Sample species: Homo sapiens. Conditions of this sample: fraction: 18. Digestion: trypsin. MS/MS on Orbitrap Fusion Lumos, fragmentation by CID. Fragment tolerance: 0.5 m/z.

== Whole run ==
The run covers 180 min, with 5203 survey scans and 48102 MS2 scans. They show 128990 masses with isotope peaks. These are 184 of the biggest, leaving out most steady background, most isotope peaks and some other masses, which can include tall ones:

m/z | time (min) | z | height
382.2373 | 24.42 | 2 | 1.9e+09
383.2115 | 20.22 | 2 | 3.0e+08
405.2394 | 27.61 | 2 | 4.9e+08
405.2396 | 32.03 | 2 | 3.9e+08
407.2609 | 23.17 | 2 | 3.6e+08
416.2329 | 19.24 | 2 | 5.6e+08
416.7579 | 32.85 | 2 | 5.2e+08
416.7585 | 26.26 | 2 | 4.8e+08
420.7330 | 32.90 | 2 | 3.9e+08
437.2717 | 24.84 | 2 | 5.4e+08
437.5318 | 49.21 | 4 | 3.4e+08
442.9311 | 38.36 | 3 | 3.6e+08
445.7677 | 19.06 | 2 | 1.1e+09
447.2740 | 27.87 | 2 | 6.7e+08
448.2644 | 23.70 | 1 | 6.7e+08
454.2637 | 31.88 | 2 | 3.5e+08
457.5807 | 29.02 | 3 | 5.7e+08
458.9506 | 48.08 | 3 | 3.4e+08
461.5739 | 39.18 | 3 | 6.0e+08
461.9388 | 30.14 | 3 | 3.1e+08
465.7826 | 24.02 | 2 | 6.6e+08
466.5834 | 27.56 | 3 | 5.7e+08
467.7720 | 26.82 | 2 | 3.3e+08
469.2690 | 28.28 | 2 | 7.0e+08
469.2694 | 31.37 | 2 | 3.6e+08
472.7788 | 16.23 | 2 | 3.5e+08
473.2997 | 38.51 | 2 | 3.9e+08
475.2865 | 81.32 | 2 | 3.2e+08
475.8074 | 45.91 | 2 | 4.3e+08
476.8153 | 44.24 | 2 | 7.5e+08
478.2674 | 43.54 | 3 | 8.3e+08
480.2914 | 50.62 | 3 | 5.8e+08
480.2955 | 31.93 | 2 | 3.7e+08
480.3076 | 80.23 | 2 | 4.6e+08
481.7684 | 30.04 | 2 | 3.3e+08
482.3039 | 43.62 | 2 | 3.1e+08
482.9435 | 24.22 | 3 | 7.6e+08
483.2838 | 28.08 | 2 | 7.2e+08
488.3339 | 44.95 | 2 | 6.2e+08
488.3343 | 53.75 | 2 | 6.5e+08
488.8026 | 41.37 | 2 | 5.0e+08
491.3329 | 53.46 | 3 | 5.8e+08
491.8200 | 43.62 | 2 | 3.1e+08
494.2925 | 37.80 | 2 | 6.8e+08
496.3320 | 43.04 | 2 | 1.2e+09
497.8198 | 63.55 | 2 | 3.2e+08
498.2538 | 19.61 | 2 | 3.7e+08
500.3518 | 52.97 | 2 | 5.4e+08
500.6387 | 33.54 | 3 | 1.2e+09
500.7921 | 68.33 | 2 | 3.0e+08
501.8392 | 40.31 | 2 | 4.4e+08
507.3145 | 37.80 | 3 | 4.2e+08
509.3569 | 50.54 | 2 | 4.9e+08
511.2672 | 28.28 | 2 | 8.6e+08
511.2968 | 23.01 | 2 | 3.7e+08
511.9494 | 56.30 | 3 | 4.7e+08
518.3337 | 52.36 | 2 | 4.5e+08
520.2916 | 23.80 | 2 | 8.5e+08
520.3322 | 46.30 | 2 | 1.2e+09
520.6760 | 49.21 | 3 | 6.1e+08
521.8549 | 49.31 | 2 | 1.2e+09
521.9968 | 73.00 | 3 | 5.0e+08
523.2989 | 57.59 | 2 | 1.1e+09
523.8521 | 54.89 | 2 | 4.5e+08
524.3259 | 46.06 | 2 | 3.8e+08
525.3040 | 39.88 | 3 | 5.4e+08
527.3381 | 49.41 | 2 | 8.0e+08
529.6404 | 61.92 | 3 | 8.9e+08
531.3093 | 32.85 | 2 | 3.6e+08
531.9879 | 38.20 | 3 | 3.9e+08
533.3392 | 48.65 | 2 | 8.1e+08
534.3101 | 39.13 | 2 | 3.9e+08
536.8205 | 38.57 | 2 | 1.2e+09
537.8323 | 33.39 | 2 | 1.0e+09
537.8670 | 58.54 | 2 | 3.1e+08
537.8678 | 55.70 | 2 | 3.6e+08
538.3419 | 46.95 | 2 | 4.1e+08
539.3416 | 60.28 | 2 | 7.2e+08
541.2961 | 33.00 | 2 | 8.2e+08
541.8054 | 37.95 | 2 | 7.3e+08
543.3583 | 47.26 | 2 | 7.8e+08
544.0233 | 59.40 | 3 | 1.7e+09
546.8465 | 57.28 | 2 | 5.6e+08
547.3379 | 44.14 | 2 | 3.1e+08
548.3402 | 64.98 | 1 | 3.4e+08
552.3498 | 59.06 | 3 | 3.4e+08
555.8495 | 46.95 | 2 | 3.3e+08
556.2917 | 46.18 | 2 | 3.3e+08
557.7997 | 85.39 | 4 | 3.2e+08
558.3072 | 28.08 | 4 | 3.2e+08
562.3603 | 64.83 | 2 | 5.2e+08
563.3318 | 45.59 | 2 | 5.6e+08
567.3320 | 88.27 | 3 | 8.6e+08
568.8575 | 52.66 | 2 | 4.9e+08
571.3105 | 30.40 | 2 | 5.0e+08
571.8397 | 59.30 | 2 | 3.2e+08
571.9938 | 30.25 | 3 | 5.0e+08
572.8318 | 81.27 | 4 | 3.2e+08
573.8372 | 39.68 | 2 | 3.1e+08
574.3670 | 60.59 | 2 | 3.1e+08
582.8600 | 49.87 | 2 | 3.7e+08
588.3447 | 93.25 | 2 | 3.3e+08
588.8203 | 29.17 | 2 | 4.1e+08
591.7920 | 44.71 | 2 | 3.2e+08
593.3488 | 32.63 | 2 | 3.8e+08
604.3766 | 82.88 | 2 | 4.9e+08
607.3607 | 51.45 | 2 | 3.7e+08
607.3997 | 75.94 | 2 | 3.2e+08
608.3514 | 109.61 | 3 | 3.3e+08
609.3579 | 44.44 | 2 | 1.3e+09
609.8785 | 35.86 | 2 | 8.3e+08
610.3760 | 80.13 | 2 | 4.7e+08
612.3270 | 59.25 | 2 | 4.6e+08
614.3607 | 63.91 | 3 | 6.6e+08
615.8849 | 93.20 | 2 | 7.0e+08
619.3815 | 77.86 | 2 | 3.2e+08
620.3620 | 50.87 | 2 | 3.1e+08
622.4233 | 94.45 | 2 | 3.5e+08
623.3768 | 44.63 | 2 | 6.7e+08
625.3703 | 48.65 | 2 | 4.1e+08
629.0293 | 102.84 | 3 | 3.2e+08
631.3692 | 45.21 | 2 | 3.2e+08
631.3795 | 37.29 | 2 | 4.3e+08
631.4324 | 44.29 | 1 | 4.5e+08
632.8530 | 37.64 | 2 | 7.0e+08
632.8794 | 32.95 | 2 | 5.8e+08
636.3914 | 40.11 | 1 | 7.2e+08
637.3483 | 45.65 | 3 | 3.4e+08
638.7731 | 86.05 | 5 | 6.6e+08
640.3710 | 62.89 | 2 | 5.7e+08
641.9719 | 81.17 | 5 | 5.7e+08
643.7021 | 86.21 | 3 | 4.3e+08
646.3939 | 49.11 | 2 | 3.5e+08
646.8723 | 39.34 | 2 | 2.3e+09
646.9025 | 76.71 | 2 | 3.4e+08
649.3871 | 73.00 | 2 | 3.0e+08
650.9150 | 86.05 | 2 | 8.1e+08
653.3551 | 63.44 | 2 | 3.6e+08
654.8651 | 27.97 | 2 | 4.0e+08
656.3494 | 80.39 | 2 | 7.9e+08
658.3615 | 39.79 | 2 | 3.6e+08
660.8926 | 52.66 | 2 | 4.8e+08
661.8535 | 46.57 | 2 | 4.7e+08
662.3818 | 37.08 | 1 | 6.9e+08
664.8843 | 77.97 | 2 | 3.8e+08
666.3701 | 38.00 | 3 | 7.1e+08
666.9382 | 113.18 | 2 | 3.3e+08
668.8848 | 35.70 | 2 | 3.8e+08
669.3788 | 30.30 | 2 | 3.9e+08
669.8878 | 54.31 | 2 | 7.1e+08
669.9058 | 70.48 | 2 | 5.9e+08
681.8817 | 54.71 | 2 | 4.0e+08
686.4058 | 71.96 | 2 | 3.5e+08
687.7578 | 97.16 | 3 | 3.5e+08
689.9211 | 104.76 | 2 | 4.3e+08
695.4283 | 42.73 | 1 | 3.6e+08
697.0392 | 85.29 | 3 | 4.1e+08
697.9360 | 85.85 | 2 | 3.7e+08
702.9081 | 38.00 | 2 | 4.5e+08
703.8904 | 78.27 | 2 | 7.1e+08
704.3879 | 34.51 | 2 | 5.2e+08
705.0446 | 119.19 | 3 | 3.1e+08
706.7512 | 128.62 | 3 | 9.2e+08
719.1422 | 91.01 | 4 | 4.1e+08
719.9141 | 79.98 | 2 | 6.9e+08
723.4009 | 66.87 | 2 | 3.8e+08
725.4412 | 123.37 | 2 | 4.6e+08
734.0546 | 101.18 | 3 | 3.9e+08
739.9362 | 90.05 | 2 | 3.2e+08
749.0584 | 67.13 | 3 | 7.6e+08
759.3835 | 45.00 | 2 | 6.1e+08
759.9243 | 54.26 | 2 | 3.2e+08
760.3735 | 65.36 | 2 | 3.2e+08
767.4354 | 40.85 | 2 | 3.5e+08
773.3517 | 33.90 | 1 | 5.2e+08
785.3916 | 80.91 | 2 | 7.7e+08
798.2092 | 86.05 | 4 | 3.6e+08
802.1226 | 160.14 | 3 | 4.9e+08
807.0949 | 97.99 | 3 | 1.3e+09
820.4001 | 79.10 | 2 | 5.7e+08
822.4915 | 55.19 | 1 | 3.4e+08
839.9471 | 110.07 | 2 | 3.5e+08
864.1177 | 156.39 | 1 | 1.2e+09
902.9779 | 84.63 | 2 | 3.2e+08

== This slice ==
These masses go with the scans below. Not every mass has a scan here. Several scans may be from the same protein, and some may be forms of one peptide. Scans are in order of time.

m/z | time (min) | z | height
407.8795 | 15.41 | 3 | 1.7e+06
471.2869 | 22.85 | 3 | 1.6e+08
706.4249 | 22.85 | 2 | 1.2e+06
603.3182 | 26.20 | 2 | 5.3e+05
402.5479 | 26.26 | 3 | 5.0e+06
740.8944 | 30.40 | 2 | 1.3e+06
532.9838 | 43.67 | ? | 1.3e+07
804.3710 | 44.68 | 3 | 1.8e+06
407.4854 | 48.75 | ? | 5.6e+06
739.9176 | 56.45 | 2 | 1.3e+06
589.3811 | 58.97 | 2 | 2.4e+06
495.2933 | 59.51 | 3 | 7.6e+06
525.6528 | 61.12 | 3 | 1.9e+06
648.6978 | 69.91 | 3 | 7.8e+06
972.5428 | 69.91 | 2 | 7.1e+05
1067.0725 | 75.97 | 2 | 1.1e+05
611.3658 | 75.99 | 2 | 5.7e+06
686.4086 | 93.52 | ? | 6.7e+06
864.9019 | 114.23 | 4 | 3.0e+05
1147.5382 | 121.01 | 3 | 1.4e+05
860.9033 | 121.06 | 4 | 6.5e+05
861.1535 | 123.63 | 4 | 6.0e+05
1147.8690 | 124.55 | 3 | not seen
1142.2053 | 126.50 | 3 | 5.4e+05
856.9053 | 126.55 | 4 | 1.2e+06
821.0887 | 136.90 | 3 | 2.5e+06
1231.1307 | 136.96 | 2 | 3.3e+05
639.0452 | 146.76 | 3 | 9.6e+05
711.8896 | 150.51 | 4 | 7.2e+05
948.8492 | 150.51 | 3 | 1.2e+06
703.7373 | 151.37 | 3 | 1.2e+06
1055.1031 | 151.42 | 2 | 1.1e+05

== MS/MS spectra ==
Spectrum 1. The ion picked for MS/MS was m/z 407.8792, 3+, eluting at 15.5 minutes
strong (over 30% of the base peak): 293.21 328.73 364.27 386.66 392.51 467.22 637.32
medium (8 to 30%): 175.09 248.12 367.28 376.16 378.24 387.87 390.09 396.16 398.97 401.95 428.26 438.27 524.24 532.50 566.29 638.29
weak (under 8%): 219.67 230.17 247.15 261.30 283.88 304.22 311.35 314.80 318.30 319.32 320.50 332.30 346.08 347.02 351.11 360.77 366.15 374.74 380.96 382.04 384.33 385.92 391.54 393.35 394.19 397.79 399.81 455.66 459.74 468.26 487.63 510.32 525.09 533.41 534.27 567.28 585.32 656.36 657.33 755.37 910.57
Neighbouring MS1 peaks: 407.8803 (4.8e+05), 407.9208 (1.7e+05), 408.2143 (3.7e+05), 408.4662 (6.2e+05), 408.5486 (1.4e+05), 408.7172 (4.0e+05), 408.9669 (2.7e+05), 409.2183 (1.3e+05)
Candidate sequences:
  (tmt)-HAM(ox)AVYER, confident, 99%
Fragment assignments: 175.09 is y1, 219.67 is b2^2, 293.21 is b3^2, 304.22 is y2, 319.32 is y5^2, 328.73 is b4^2, 367.28 is b1, 378.24 is b5^2, 392.51 is y6^2, 401.95 is precursor-H2O^3, 428.26 is y7^2, 438.27 is b2, 459.74 is b6^2, 467.22 is y3, 468.26 is y3+i, 524.24 is b7^2, 566.29 is y4, 585.32 is b3, 637.32 is y5, 638.29 is y5+i, 656.36 is b4, 657.33 is b4+i, 755.37 is b5

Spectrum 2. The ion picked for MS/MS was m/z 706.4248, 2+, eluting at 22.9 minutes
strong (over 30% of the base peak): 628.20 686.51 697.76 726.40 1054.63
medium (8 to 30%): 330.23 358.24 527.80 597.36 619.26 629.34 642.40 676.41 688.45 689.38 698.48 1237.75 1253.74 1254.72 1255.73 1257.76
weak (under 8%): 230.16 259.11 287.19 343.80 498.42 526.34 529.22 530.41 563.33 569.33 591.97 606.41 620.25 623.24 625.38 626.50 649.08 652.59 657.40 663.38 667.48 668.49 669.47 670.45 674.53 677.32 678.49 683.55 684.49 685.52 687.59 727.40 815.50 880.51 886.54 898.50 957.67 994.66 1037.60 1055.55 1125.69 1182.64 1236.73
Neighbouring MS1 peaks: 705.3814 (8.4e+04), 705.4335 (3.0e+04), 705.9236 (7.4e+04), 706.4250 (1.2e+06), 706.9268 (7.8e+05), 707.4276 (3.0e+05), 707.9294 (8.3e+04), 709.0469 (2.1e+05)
Candidate sequences:
  (tmt)-GAPAAEPGK(tmt)R, confident, 99%
Fragment assignments: 259.11 is a1, 287.19 is b1, 330.23 is a2, 358.24 is b2, 498.42 is a4, 526.34 is b4, 527.80 is y8^2, 563.33 is y9^2, 569.33 is a5, 597.36 is b5, 668.49 is y4-H2O, 669.47 is y4-NH3, 670.45 is y4-NH3+i, 686.51 is y4, 687.59 is y4+i, 697.76 is precursor-H2O^2, 726.40 is b6, 727.40 is b6+i, 815.50 is y5, 880.51 is b8, 886.54 is y6, 957.67 is y7, 1037.60 is y8-NH3, 1054.63 is y8, 1055.55 is y8+i, 1125.69 is y9, 1237.75 is b9

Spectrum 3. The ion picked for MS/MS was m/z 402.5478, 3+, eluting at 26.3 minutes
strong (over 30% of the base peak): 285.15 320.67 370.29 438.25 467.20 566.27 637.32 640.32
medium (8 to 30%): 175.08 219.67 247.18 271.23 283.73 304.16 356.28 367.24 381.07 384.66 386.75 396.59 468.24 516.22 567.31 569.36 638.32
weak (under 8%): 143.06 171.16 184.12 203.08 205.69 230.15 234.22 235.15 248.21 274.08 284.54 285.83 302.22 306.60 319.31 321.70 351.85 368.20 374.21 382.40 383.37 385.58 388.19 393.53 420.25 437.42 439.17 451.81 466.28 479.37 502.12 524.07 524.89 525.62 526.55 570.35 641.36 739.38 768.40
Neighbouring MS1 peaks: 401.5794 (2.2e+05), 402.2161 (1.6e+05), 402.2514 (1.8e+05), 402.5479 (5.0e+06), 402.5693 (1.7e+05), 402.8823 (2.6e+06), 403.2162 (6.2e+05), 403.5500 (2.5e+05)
Compared with scan 1, the neutral mass is about 15.99 Da lighter. Shared peaks include scan 1's b2, b2^2, y1, y2, y3, y4, y5 and y5^2. Moved by the same mass, divided by the ion's charge: scan 1's b3 to 569.36, b3^2 to 285.15, b4 to 640.32, b4^2 to 320.67, b5 to 739.38.
Candidate sequences:
  (tmt)-HAMAVYER, confident, 99%
Fragment assignments: 175.08 is y1, 219.67 is b2^2, 234.22 is y3^2, 283.73 is y4^2, 285.15 is b3^2, 304.16 is y2, 319.31 is y5^2, 320.67 is b4^2, 367.24 is b1, 368.20 is b1+i, 370.29 is b5^2, 384.66 is y6^2, 396.59 is precursor-H2O^3, 438.25 is b2, 439.17 is b2+i, 451.81 is b6^2, 467.20 is y3, 468.24 is y3+i, 516.22 is b7^2, 566.27 is y4, 567.31 is y4+i, 569.36 is b3, 570.35 is b3+i, 637.32 is y5, 638.32 is y5+i, 640.32 is b4, 641.36 is b4+i, 739.38 is b5, 768.40 is y6

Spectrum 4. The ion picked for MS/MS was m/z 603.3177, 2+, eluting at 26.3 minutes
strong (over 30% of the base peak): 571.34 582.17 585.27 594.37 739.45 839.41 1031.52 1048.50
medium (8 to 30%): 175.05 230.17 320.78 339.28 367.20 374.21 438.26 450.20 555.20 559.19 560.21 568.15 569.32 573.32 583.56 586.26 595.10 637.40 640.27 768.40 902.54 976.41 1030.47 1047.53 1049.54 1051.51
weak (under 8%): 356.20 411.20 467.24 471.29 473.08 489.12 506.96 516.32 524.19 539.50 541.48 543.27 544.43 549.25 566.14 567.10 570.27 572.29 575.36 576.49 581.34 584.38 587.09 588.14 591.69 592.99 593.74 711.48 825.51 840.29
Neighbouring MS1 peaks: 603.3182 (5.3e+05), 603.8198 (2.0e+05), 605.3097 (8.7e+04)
Same neutral mass as scan 3, at another charge and at about the same time. Shared peaks include that scan's b3, b4, b4^2, b5, y1, y3, y5 and y6.
Candidate sequences:
  (tmt)-HAMAVYER, confident, 99%
Fragment assignments: 175.05 is y1, 320.78 is b4^2, 339.28 is a1, 367.20 is b1, 438.26 is b2, 450.20 is y3-NH3, 467.24 is y3, 549.25 is y4-NH3, 569.32 is b3, 570.27 is b3+i, 594.37 is precursor-H2O^2, 637.40 is y5, 640.27 is b4, 711.48 is a5, 739.45 is b5, 768.40 is y6, 839.41 is y7, 840.29 is y7+i, 902.54 is b6, 1031.52 is b7

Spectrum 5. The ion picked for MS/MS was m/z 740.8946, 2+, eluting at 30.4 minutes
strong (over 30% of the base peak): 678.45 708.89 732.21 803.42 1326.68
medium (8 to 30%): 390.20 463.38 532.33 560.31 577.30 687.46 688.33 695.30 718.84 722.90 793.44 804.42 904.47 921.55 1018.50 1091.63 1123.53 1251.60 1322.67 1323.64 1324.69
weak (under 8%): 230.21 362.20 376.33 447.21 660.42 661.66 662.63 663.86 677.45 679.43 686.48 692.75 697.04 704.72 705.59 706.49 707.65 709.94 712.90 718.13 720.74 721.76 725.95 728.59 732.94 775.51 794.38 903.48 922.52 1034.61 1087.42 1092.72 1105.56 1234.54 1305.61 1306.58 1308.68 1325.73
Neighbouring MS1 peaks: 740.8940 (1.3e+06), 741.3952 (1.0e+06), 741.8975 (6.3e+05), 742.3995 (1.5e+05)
Candidate sequences:
  (tmt)-C(cam)GIQDTNSK(tmt), confident, 99%
Fragment assignments: 362.20 is a1, 376.33 is y1, 390.20 is b1, 447.21 is b2, 463.38 is y2, 532.33 is a3, 560.31 is b3, 577.30 is y3, 678.45 is y4, 679.43 is y4+i, 732.21 is precursor-H2O^2, 793.44 is y5, 794.38 is y5+i, 803.42 is b5, 804.42 is b5+i, 903.48 is y6-H2O, 904.47 is b6, 921.55 is y6, 922.52 is y6+i, 1018.50 is b7, 1034.61 is y7, 1087.42 is b8-H2O, 1091.63 is y8, 1092.72 is y8+i, 1105.56 is b8

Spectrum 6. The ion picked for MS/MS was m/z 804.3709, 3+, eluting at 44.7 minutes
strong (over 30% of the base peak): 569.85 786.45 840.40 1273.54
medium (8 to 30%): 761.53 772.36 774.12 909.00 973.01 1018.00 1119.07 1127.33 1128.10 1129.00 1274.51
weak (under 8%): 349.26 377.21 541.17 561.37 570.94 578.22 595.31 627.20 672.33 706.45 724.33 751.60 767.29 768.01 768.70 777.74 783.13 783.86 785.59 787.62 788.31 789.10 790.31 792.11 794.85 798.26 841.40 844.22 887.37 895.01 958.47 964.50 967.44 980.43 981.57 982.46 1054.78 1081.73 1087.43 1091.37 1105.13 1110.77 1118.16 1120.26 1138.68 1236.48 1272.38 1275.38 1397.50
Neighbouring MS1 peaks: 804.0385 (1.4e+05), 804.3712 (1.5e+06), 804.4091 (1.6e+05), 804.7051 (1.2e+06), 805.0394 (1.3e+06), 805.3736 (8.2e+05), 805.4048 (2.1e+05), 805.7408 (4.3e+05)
Candidate sequences:
  (tmt)-FTC(cam)SDC(cam)SADGK(tmt)EQYER, confident, 99%
Fragment assignments: 349.26 is a1, 377.21 is b1, 569.85 is y7^2, 595.31 is y4, 724.33 is y5, 786.45 is y11^2, 840.40 is b5, 841.40 is b5+i, 887.37 is y13^2, 909.00 is b12^2, 967.44 is y14^2, 973.01 is b13^2, 1018.00 is y15^2, 1081.73 is y6, 1087.43 is b7, 1119.07 is b15^2, 1138.68 is y7, 1273.54 is b9, 1274.51 is b9+i

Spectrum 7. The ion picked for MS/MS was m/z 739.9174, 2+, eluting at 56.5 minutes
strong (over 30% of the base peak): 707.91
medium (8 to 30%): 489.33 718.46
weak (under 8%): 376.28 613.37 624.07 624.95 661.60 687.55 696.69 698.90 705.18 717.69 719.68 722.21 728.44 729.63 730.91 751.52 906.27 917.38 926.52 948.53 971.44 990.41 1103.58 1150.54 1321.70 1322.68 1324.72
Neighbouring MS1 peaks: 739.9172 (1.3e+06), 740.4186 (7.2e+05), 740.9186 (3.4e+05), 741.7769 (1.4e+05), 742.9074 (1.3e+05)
Candidate sequences:
  (tmt)-VGQVDM(ox)DIK(tmt), confident, 99%
Fragment assignments: 376.28 is y1, 489.33 is y2, 613.37 is b4, 728.44 is b5, 729.63 is b5+i, 730.91 is precursor-H2O^2, 990.41 is b7, 1103.58 is b8

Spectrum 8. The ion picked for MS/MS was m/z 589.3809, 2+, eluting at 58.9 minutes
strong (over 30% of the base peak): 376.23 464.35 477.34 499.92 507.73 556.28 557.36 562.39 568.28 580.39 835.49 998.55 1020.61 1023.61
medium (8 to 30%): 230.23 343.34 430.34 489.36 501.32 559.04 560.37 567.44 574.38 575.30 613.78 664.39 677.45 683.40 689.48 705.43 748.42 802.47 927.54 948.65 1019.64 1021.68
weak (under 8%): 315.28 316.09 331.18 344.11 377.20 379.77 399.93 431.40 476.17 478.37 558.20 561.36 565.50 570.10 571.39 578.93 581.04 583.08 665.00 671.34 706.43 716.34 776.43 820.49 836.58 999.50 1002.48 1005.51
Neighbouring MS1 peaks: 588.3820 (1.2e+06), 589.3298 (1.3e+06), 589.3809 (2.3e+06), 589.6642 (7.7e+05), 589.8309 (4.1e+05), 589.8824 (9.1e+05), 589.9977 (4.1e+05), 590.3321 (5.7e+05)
Candidate sequences:
  (tmt)-LSASTLK(tmt), possible, 55%
  (tmt)-ISASTLK(tmt), unlikely, 10%
  none of these, unlikely, 35%
Fragment assignments for the first candidate: 315.28 is a1, 343.34 is b1, 376.23 is y1, 377.20 is y1+i, 430.34 is b2, 489.36 is y2, 501.32 is b3, 560.37 is a4, 580.39 is precursor-H2O^2, 671.34 is b5-H2O, 677.45 is y4, 689.48 is b5, 748.42 is y5, 802.47 is b6, 835.49 is y6, 836.58 is y6+i

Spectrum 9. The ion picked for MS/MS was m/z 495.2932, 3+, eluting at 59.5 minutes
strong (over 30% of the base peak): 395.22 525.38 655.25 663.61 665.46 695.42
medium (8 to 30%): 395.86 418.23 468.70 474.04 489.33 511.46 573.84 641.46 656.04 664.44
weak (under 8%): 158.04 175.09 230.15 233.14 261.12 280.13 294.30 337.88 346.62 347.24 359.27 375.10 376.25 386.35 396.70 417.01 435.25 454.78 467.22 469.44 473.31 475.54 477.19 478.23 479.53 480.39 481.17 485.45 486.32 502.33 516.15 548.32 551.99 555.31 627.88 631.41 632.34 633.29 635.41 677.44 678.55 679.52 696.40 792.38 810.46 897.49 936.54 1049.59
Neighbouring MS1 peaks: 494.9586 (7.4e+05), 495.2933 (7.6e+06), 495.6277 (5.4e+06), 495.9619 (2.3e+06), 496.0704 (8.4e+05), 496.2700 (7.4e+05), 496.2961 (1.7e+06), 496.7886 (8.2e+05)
Candidate sequences:
  (tmt)-K(tmt)SDFIPYR, confident, 99%
Fragment assignments: 175.09 is y1, 294.30 is b1^2, 337.88 is b2^2, 395.22 is b3^2, 418.23 is y3-NH3, 435.25 is y3, 468.70 is b4^2, 489.33 is precursor-H2O^3, 525.38 is b5^2, 548.32 is y4, 573.84 is b6^2, 655.25 is b7^2, 695.42 is y5, 696.40 is y5+i, 897.49 is y7, 1049.59 is b5

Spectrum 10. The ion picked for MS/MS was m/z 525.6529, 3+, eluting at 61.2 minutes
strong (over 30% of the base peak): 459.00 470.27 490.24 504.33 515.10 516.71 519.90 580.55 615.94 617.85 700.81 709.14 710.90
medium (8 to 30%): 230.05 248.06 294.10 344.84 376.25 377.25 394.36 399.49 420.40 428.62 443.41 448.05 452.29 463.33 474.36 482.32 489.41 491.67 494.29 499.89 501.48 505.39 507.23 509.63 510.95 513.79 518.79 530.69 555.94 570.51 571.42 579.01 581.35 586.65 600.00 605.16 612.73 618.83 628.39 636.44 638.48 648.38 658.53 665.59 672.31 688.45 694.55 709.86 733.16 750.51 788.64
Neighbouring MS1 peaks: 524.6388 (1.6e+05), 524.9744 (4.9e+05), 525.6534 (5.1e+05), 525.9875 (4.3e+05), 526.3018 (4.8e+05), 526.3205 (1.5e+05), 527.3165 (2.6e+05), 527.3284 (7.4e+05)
Candidate sequences:
  (tmt)-K(tmt)AEC(cam)LVALGR, confident, 99%
Fragment assignments: 459.00 is y8^2, 474.36 is b4^2, 515.10 is y5, 519.90 is precursor-H2O^3, 580.55 is b6^2, 615.94 is b7^2, 628.39 is y6, 658.53 is b2, 700.81 is b9^2

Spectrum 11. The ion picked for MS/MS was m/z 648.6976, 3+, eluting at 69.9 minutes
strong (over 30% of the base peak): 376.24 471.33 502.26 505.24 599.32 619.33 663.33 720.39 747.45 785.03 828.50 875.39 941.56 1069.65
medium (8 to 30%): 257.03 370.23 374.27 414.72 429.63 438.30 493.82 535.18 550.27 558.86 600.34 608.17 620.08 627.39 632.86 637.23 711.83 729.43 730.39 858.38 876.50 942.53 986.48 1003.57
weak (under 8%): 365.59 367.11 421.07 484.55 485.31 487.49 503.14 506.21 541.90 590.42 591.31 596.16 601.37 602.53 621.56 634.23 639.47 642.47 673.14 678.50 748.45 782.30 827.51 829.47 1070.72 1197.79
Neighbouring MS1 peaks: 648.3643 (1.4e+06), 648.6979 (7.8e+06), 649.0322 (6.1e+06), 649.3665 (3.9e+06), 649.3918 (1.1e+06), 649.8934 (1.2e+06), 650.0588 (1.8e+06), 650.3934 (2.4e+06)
Candidate sequences:
  (tmt)-ELQEVIQQQNEK(tmt), confident, 99%
Fragment assignments: 374.27 is y4^2, 376.24 is y1, 414.72 is b5^2, 438.30 is y5^2, 471.33 is b6^2, 502.26 is y6^2, 505.24 is y2, 506.21 is y2+i, 535.18 is b7^2, 550.27 is y7-NH3^2 or y7-H2O^2, 558.86 is y7^2, 590.42 is b8-H2O^2, 599.32 is b8^2, 608.17 is y8^2, 619.33 is y3, 663.33 is b9^2, 673.14 is y9^2, 720.39 is b10^2, 729.43 is b4, 747.45 is y4, 748.45 is y4+i, 785.03 is b11^2, 828.50 is b5, 829.47 is b5+i, 858.38 is y5-NH3, 875.39 is y5, 876.50 is y5+i, 941.56 is b6, 942.53 is b6+i, 986.48 is y6-NH3, 1003.57 is y6, 1069.65 is b7, 1070.72 is b7+i

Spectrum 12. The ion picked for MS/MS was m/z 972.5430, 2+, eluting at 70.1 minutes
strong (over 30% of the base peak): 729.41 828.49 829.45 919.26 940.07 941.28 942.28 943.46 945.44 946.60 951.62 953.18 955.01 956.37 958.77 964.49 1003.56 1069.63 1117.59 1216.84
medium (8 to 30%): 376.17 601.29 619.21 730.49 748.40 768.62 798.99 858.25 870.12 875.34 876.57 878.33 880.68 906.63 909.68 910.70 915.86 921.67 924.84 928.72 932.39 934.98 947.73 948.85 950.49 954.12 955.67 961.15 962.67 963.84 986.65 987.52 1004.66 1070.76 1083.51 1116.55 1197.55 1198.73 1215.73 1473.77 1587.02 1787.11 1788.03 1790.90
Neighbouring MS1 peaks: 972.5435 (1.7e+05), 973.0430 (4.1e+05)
The same neutral mass as scan 11, at another charge and at about the same time. Recurring here: scan 11's b4, b5, b7, y1 and y6.
Candidate sequences:
  (tmt)-ELQEVIQQQNEK(tmt), confident, 99%
Fragment assignments: 376.17 is y1, 601.29 is y3-H2O, 729.41 is b4, 828.49 is b5, 963.84 is precursor-H2O^2, 964.49 is precursor-NH3^2, 1003.56 is y6, 1004.66 is y6+i, 1069.63 is b7, 1070.76 is b7+i, 1116.55 is y7, 1198.73 is y8-NH3, 1215.73 is y8

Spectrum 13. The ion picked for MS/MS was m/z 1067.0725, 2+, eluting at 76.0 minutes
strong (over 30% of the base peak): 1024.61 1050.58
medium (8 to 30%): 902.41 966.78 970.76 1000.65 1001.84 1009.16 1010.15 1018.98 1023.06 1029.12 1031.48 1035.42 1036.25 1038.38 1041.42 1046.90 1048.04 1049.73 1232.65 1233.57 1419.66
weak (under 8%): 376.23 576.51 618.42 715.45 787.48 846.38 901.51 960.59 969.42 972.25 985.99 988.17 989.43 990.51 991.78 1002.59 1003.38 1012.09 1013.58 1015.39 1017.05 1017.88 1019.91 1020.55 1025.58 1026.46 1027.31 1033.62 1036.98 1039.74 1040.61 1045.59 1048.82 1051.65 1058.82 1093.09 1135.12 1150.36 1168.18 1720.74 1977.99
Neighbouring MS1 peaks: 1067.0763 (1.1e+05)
Candidate sequences:
  (tmt)-LASTIADNQEQDLEK(tmt), probable, 90%
Fragment assignments: 376.23 is y1, 618.42 is y3, 901.51 is b7, 990.51 is y6, 1015.39 is b8, 1232.65 is y8

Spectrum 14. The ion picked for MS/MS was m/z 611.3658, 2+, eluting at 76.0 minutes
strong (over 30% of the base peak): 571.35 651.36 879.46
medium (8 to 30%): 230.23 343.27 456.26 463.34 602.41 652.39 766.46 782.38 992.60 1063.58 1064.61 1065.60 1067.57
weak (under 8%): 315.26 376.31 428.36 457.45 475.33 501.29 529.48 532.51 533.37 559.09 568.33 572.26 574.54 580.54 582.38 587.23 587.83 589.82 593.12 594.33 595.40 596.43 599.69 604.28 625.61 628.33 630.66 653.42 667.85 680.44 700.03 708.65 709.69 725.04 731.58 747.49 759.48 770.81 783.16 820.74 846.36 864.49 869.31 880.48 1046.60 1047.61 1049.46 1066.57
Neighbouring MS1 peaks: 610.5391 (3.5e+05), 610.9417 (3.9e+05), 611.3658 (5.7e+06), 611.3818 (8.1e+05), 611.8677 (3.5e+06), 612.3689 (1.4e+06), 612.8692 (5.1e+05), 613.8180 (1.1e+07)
Candidate sequences:
  (tmt)-LLDGMSK(tmt), confident, 99%
Fragment assignments: 315.26 is a1, 343.27 is b1, 376.31 is y1, 428.36 is a2, 456.26 is b2, 457.45 is b2+i, 463.34 is y2, 571.35 is b3, 572.26 is b3+i, 594.33 is y3, 595.40 is y3+i, 602.41 is precursor-H2O^2, 628.33 is b4, 651.36 is y4, 652.39 is y4+i, 759.48 is b5, 766.46 is y5, 846.36 is b6, 879.46 is y6, 880.48 is y6+i

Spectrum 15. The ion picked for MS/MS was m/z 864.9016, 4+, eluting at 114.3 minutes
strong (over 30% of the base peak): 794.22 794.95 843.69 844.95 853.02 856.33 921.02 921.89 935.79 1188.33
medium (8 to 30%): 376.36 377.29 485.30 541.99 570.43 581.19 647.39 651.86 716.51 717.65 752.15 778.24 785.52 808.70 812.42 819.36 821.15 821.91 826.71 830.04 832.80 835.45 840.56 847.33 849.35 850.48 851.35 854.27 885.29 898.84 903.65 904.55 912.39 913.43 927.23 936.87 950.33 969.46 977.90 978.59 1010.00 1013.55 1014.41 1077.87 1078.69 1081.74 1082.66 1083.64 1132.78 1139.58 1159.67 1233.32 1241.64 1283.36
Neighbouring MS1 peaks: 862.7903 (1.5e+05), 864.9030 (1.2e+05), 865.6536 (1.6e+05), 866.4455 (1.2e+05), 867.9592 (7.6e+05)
Candidate sequences:
  (tmt)-FPPLGGGGGIGYEANPGVPPATM(ox)SGSMMGSDM(ox)R, possible, 45%
  (tmt)-FPPLGGGGGIGYEANPGVPPATMSGSMM(ox)GSDM(ox)R, unlikely, 10%
  (tmt)-FPPLGGGGGIGYEANPGVPPATMSGSM(ox)MGSDM(ox)R, unlikely, 10%
  (tmt)-FPPLGGGGGIGYEANPGVPPATM(ox)SGSMM(ox)GSDMR, unlikely, 10%
  none of these, unlikely, 25%
Fragment assignments for the first candidate: 581.19 is y5, 794.22 is y15^2, 843.69 is y16^2, 921.02 is y18^2, 935.79 is b18^2, 977.90 is y19^2, 1013.55 is y20^2, 1077.87 is y21^2, 1082.66 is b10, 1139.58 is b11, 1159.67 is y22^2, 1188.33 is y23^2

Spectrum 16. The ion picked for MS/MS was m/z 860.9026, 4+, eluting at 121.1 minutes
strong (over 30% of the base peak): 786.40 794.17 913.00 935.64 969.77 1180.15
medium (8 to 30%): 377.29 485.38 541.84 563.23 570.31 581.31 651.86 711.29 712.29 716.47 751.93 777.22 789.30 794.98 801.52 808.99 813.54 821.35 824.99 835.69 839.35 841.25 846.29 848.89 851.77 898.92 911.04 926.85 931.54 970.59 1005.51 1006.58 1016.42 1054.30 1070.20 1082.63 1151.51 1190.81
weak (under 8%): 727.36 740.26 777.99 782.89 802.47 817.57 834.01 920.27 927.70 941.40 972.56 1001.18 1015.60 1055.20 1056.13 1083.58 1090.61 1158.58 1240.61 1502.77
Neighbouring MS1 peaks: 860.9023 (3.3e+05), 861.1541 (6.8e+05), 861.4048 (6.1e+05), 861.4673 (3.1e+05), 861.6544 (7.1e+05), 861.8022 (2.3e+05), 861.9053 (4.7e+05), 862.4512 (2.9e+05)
Candidate sequences:
  (tmt)-FPPLGGGGGIGYEANPGVPPATMSGSMMGSDM(ox)R, probable, 85%
  none of these, unlikely, 15%
Fragment assignments: 377.29 is b1, 563.23 is y5-H2O, 581.31 is y5, 712.29 is y6, 786.40 is y15^2, 913.00 is y18^2, 935.64 is b18^2, 969.77 is b9 or y19^2, 1005.51 is y20^2, 1070.20 is y21^2, 1082.63 is b10, 1083.58 is b10+i, 1151.51 is y22^2, 1180.15 is y23^2

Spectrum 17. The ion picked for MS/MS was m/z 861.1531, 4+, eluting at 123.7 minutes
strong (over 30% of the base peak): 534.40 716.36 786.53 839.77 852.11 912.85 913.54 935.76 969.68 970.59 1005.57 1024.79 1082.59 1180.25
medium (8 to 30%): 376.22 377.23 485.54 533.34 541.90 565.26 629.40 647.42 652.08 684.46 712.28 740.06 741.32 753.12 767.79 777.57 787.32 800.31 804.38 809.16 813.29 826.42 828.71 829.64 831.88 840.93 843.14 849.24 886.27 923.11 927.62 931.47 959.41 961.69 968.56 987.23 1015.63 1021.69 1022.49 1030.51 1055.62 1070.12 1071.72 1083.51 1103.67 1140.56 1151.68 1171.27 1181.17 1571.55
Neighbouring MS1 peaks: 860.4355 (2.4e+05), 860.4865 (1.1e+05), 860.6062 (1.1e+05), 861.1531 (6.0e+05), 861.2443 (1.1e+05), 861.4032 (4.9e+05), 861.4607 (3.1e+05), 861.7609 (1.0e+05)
Candidate sequences:
  (tmt)-FPPLGGGGGIGYEANPGVPPATMSGSMM(ox)GSDMR picked at isotope +1, likely, 70%
  (tmt)-FPPLGGGGGIGYEANPGVPPATMSGSMMGSDM(ox)R picked at isotope +1, unlikely, 10%
  (tmt)-FPPLGGGGGIGYEANPGVPPATMSGSM(ox)MGSDMR picked at isotope +1, unlikely, 5%
  none of these, unlikely, 15%
Fragment assignments for the first candidate: 377.23 is b1, 565.26 is y5, 684.46 is b4, 712.28 is y6, 786.53 is y15^2, 826.42 is y7-NH3, 843.14 is y7, 886.27 is b17^2, 912.85 is y18^2, 935.76 is b18^2, 969.68 is b9, 970.59 is b9+i, 987.23 is y9, 1005.57 is y20^2, 1070.12 is y21^2, 1082.59 is b10, 1083.51 is b10+i, 1151.68 is y22^2, 1180.25 is y23^2, 1571.55 is y15

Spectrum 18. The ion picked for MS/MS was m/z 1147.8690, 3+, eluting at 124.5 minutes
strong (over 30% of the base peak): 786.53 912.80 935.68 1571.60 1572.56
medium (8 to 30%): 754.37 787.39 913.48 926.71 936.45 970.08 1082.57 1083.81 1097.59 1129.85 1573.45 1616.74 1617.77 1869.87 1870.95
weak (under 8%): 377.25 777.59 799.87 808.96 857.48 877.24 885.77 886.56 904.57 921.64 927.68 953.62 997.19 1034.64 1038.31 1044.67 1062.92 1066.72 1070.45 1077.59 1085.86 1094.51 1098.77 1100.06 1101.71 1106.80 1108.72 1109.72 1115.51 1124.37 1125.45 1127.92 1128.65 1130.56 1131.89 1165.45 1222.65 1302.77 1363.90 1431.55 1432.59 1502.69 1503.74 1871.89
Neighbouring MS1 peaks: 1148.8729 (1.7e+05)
Candidate sequences:
  (tmt)-FPPLGGGGGIGYEANPGVPPATM(ox)SGSMMGSDMR picked at isotope +1, unlikely, 30%
  (tmt)-FPPLGGGGGIGYEANPGVPPATMSGSM(ox)MGSDMR picked at isotope +1, unlikely, 20%
  (tmt)-FPPLGGGGGIGYEANPGVPPATMSGSMM(ox)GSDMR picked at isotope +1, unlikely, 20%
  (tmt)-FPPLGGGGGIGYEANPGVPPATMSGSMMGSDM(ox)R picked at isotope +1, unlikely, 20%
Fragment assignments for the first candidate: 377.25 is b1, 786.53 is y15^2, 857.48 is b16^2, 912.80 is y18^2, 926.71 is b18-H2O^2, 935.68 is b18^2, 970.08 is y19^2, 1082.57 is b10, 1302.77 is b12, 1431.55 is b13, 1432.59 is b13+i, 1502.69 is b14, 1503.74 is b14+i, 1571.60 is y15, 1572.56 is y15+i, 1616.74 is b15, 1869.87 is b18, 1870.95 is b18+i

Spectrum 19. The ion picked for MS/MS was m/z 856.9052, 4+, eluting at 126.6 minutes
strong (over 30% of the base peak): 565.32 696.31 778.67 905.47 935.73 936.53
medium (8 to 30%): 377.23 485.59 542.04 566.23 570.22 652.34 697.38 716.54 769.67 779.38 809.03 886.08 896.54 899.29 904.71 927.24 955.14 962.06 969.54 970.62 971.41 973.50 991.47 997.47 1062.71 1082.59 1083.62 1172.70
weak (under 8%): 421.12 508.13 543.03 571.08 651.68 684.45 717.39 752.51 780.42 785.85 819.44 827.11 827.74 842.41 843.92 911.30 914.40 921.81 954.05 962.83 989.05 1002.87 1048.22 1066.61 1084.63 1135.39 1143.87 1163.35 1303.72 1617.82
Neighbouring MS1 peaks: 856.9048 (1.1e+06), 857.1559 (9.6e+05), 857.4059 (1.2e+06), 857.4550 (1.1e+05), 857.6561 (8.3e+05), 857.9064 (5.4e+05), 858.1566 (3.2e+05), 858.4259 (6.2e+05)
Against scan 16, this peptide measures about 15.99 Da lighter. The peaks in common include scan 16's b1, b10 and b18^2. Moved by the same mass, divided by the ion's charge: scan 16's y5 to 565.32, y6 to 696.31, y15^2 to 778.67, y18^2 to 904.71, y20^2 to 997.47.
Candidate sequences:
  (tmt)-FPPLGGGGGIGYEANPGVPPATMSGSMMGSDMR, confident, 99%
Fragment assignments: 377.23 is b1, 421.12 is y3, 508.13 is y4, 542.04 is b10^2, 565.32 is y5, 566.23 is y5+i, 684.45 is b4, 696.31 is y6, 697.38 is y6+i, 716.54 is b13^2, 778.67 is y15^2, 809.03 is b15^2, 827.74 is y16^2, 886.08 is b17^2, 904.71 is y18^2, 914.40 is y8, 935.73 is b18^2, 962.06 is y19^2, 969.54 is b9, 970.62 is b9+i, 971.41 is y9, 997.47 is y20^2, 1082.59 is b10, 1083.62 is b10+i

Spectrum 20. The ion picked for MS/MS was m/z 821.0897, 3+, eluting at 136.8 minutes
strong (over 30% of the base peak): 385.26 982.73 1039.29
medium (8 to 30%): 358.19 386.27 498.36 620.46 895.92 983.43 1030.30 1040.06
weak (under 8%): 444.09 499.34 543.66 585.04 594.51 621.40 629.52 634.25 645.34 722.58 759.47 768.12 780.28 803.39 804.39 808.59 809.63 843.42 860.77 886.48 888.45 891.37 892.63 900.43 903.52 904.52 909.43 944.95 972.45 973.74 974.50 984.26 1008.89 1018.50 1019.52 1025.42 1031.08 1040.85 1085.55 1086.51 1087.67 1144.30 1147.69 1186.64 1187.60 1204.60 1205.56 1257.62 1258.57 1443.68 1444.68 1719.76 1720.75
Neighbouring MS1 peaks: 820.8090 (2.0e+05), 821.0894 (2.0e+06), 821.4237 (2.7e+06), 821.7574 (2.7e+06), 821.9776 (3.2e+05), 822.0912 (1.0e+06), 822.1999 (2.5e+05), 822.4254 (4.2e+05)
Candidate sequences:
  (tmt)-QPPPC(cam)YLTAWDGSNFLPLR, confident, 99%
Fragment assignments: 358.19 is b1, 385.26 is y3, 386.27 is y3+i, 498.36 is y4, 499.34 is y4+i, 620.46 is b9-H2O^2, 645.34 is y5, 722.58 is b10^2, 759.47 is y6, 903.52 is y8, 904.52 is y8+i, 972.45 is b6, 982.73 is b15^2, 1018.50 is y9, 1019.52 is y9+i, 1030.30 is b16-H2O^2, 1039.29 is b16^2, 1085.55 is b7, 1144.30 is b18^2, 1186.64 is b8, 1204.60 is y10, 1205.56 is y10+i, 1257.62 is b9, 1443.68 is b10, 1444.68 is b10+i

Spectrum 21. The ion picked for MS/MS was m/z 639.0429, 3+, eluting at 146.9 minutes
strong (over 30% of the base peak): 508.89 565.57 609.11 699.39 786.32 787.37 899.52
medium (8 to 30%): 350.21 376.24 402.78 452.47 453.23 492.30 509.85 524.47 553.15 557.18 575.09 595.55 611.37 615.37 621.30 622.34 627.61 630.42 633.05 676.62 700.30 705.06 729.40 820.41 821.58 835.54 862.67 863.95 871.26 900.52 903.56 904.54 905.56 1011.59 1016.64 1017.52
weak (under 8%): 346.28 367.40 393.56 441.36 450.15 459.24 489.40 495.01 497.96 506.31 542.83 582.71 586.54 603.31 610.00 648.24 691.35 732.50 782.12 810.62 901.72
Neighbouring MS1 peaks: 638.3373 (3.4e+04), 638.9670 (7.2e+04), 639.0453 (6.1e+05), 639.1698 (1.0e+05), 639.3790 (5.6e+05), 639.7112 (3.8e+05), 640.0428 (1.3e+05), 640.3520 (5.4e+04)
Candidate sequences:
  (tmt)-YLLLGNLLSPDNVVR, confident, 99%
Fragment assignments: 350.21 is y6^2, 441.36 is y8-H2O^2, 506.31 is b2, 508.89 is b7^2, 565.57 is b8^2, 609.11 is b9^2, 633.05 is precursor-H2O^3, 699.39 is y6, 700.30 is y6+i, 732.50 is b4, 786.32 is y7, 787.37 is y7+i, 871.26 is b14^2, 899.52 is y8, 900.52 is y8+i, 903.56 is b6, 904.54 is b6+i, 1016.64 is b7, 1017.52 is b7+i

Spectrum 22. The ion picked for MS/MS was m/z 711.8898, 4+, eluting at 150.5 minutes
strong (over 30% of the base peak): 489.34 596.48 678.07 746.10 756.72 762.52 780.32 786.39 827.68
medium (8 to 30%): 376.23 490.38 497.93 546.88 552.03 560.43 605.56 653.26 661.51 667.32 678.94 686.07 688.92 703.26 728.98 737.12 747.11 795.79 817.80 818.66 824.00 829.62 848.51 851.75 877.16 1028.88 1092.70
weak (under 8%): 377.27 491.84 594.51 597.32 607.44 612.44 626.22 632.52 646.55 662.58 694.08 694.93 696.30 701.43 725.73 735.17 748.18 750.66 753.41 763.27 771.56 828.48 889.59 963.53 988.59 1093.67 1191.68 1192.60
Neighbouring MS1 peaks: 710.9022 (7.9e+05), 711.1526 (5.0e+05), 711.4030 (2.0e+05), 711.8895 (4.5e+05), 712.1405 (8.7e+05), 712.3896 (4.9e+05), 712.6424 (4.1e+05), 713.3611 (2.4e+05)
Candidate sequences:
  (tmt)-LLSSAFDEVYPALPSDVQTAIK(tmt) plus a sodium ion in place of a proton (+21.982 Da), site not determined, probable, 90%
Fragment assignments: 376.23 is y1, 377.27 is y1+i, 489.34 is y2, 490.38 is y2+i, 560.43 is y3, 596.48 is b9^2, 605.56 is y9^2, 612.44 is b4-H2O, 661.51 is y4, 678.07 is b10^2, 701.43 is b5, 737.12 is y12-H2O^2, 746.10 is y12^2, 771.56 is y5-H2O, 818.66 is b13^2 or y13-H2O^2, 827.68 is y13^2, 848.51 is b6, 877.16 is y14^2, 963.53 is b7, 1028.88 is b17^2, 1092.70 is b18^2 or b8

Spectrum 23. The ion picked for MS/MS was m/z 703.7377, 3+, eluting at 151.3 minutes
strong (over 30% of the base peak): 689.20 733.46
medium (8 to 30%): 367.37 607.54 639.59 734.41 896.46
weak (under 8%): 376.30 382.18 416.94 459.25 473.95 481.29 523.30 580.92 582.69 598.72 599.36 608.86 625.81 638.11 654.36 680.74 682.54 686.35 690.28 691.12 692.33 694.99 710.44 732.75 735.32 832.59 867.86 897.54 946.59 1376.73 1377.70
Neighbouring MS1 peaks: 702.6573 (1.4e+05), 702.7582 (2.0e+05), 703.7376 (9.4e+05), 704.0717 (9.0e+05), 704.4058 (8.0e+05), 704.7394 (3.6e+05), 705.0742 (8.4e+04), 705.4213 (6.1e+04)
Candidate sequences:
  (tmt)-YGFLWPGLNVPLM(ox)K(tmt), confident, 99%
Fragment assignments: 367.37 is y4^2, 376.30 is y1, 416.94 is y5^2, 523.30 is y2, 607.54 is y9^2, 639.59 is b9^2, 689.20 is b10^2, 692.33 is b4-H2O, 710.44 is b4, 733.46 is y4, 734.41 is y4+i, 896.46 is b5, 897.54 is b5+i, 946.59 is y6, 1376.73 is b10, 1377.70 is b10+i

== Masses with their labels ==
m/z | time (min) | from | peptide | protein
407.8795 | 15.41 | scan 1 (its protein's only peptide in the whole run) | (tmt)-HAM(ox)AVYER | XAB2 (rests on one peptide)
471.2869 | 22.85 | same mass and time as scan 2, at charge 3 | (tmt)-GAPAAEPGK(tmt)R | IKBIP (or a close relative)
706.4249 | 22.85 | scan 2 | (tmt)-GAPAAEPGK(tmt)R | IKBIP (or a close relative)
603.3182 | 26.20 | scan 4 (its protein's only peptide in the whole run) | (tmt)-HAMAVYER | XAB2 (rests on one peptide)
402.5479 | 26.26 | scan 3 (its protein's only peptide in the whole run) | (tmt)-HAMAVYER | XAB2 (rests on one peptide)
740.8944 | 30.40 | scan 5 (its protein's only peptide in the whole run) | (tmt)-C(cam)GIQDTNSK(tmt) | CD274 (rests on one peptide)
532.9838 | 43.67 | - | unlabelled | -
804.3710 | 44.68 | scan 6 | (tmt)-FTC(cam)SDC(cam)SADGK(tmt)EQYER | KAT14
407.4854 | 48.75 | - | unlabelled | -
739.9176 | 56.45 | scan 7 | (tmt)-VGQVDM(ox)DIK(tmt) | KIF1C
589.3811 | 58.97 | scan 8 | (tmt)-LSASTLK(tmt) (uncertain) | KAT14 (or a close relative), if the peptide is right
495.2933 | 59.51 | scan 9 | (tmt)-K(tmt)SDFIPYR | KIF1C
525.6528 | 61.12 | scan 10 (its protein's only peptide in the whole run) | (tmt)-K(tmt)AEC(cam)LVALGR | SMYD4 (rests on one peptide)
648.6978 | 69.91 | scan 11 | (tmt)-ELQEVIQQQNEK(tmt) | SPAG5
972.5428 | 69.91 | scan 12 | (tmt)-ELQEVIQQQNEK(tmt) | SPAG5
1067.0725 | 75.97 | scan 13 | (tmt)-LASTIADNQEQDLEK(tmt) | SPAG5
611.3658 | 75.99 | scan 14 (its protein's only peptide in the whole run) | (tmt)-LLDGMSK(tmt) | ATRIP (rests on one peptide)
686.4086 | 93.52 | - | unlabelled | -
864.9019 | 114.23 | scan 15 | (tmt)-FPPLGGGGGIGYEANPGVPPATM(ox)SGSMMGSDM(ox)R (only a guess) | SFPQ, if the peptide is right
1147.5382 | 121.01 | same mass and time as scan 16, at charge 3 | (tmt)-FPPLGGGGGIGYEANPGVPPATMSGSMMGSDM(ox)R | SFPQ
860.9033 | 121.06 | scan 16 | (tmt)-FPPLGGGGGIGYEANPGVPPATMSGSMMGSDM(ox)R | SFPQ
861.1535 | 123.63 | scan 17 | (tmt)-FPPLGGGGGIGYEANPGVPPATMSGSMM(ox)GSDMR picked at isotope +1 (site uncertain) | SFPQ
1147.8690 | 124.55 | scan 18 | (tmt)-FPPLGGGGGIGYEANPGVPPATM(ox)SGSMMGSDMR picked at isotope +1 (site uncertain) | SFPQ
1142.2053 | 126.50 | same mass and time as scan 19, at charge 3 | (tmt)-FPPLGGGGGIGYEANPGVPPATMSGSMMGSDMR | SFPQ
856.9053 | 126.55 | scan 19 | (tmt)-FPPLGGGGGIGYEANPGVPPATMSGSMMGSDMR | SFPQ
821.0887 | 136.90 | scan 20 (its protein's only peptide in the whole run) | (tmt)-QPPPC(cam)YLTAWDGSNFLPLR | PREB (rests on one peptide)
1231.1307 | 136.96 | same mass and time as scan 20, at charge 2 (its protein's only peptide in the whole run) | (tmt)-QPPPC(cam)YLTAWDGSNFLPLR | PREB (rests on one peptide)
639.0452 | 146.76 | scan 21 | (tmt)-YLLLGNLLSPDNVVR | IPO5
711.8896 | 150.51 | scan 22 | (tmt)-LLSSAFDEVYPALPSDVQTAIK(tmt), carrying a sodium ion in place of a proton (+21.982 Da) at an undetermined site | IPO5
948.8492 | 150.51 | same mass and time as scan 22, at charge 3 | (tmt)-LLSSAFDEVYPALPSDVQTAIK(tmt) with a sodium ion in place of a proton (+21.982 Da); the site is not settled | IPO5
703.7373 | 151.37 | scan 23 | (tmt)-YGFLWPGLNVPLM(ox)K(tmt) | MRPS5
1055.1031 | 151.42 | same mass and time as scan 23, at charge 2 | (tmt)-YGFLWPGLNVPLM(ox)K(tmt) | MRPS5

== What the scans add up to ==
- Scans 7 and 9: 2 peptides of Kinesin-like protein KIF1C (KIF1C, O43896). These scans cover residues 294-301 and 525-533 of its 1103 residues.
- Scans 11, 12 and 13: 2 peptides of Sperm-associated antigen 5 (SPAG5, Q96R06). These scans cover residues 852-866 and 1043-1054 of its 1193 residues.
- Scans 21 and 22: 2 peptides of Importin-5 (IPO5, O00410). These scans cover residues 12-26 and 69-90 of its 1097 residues.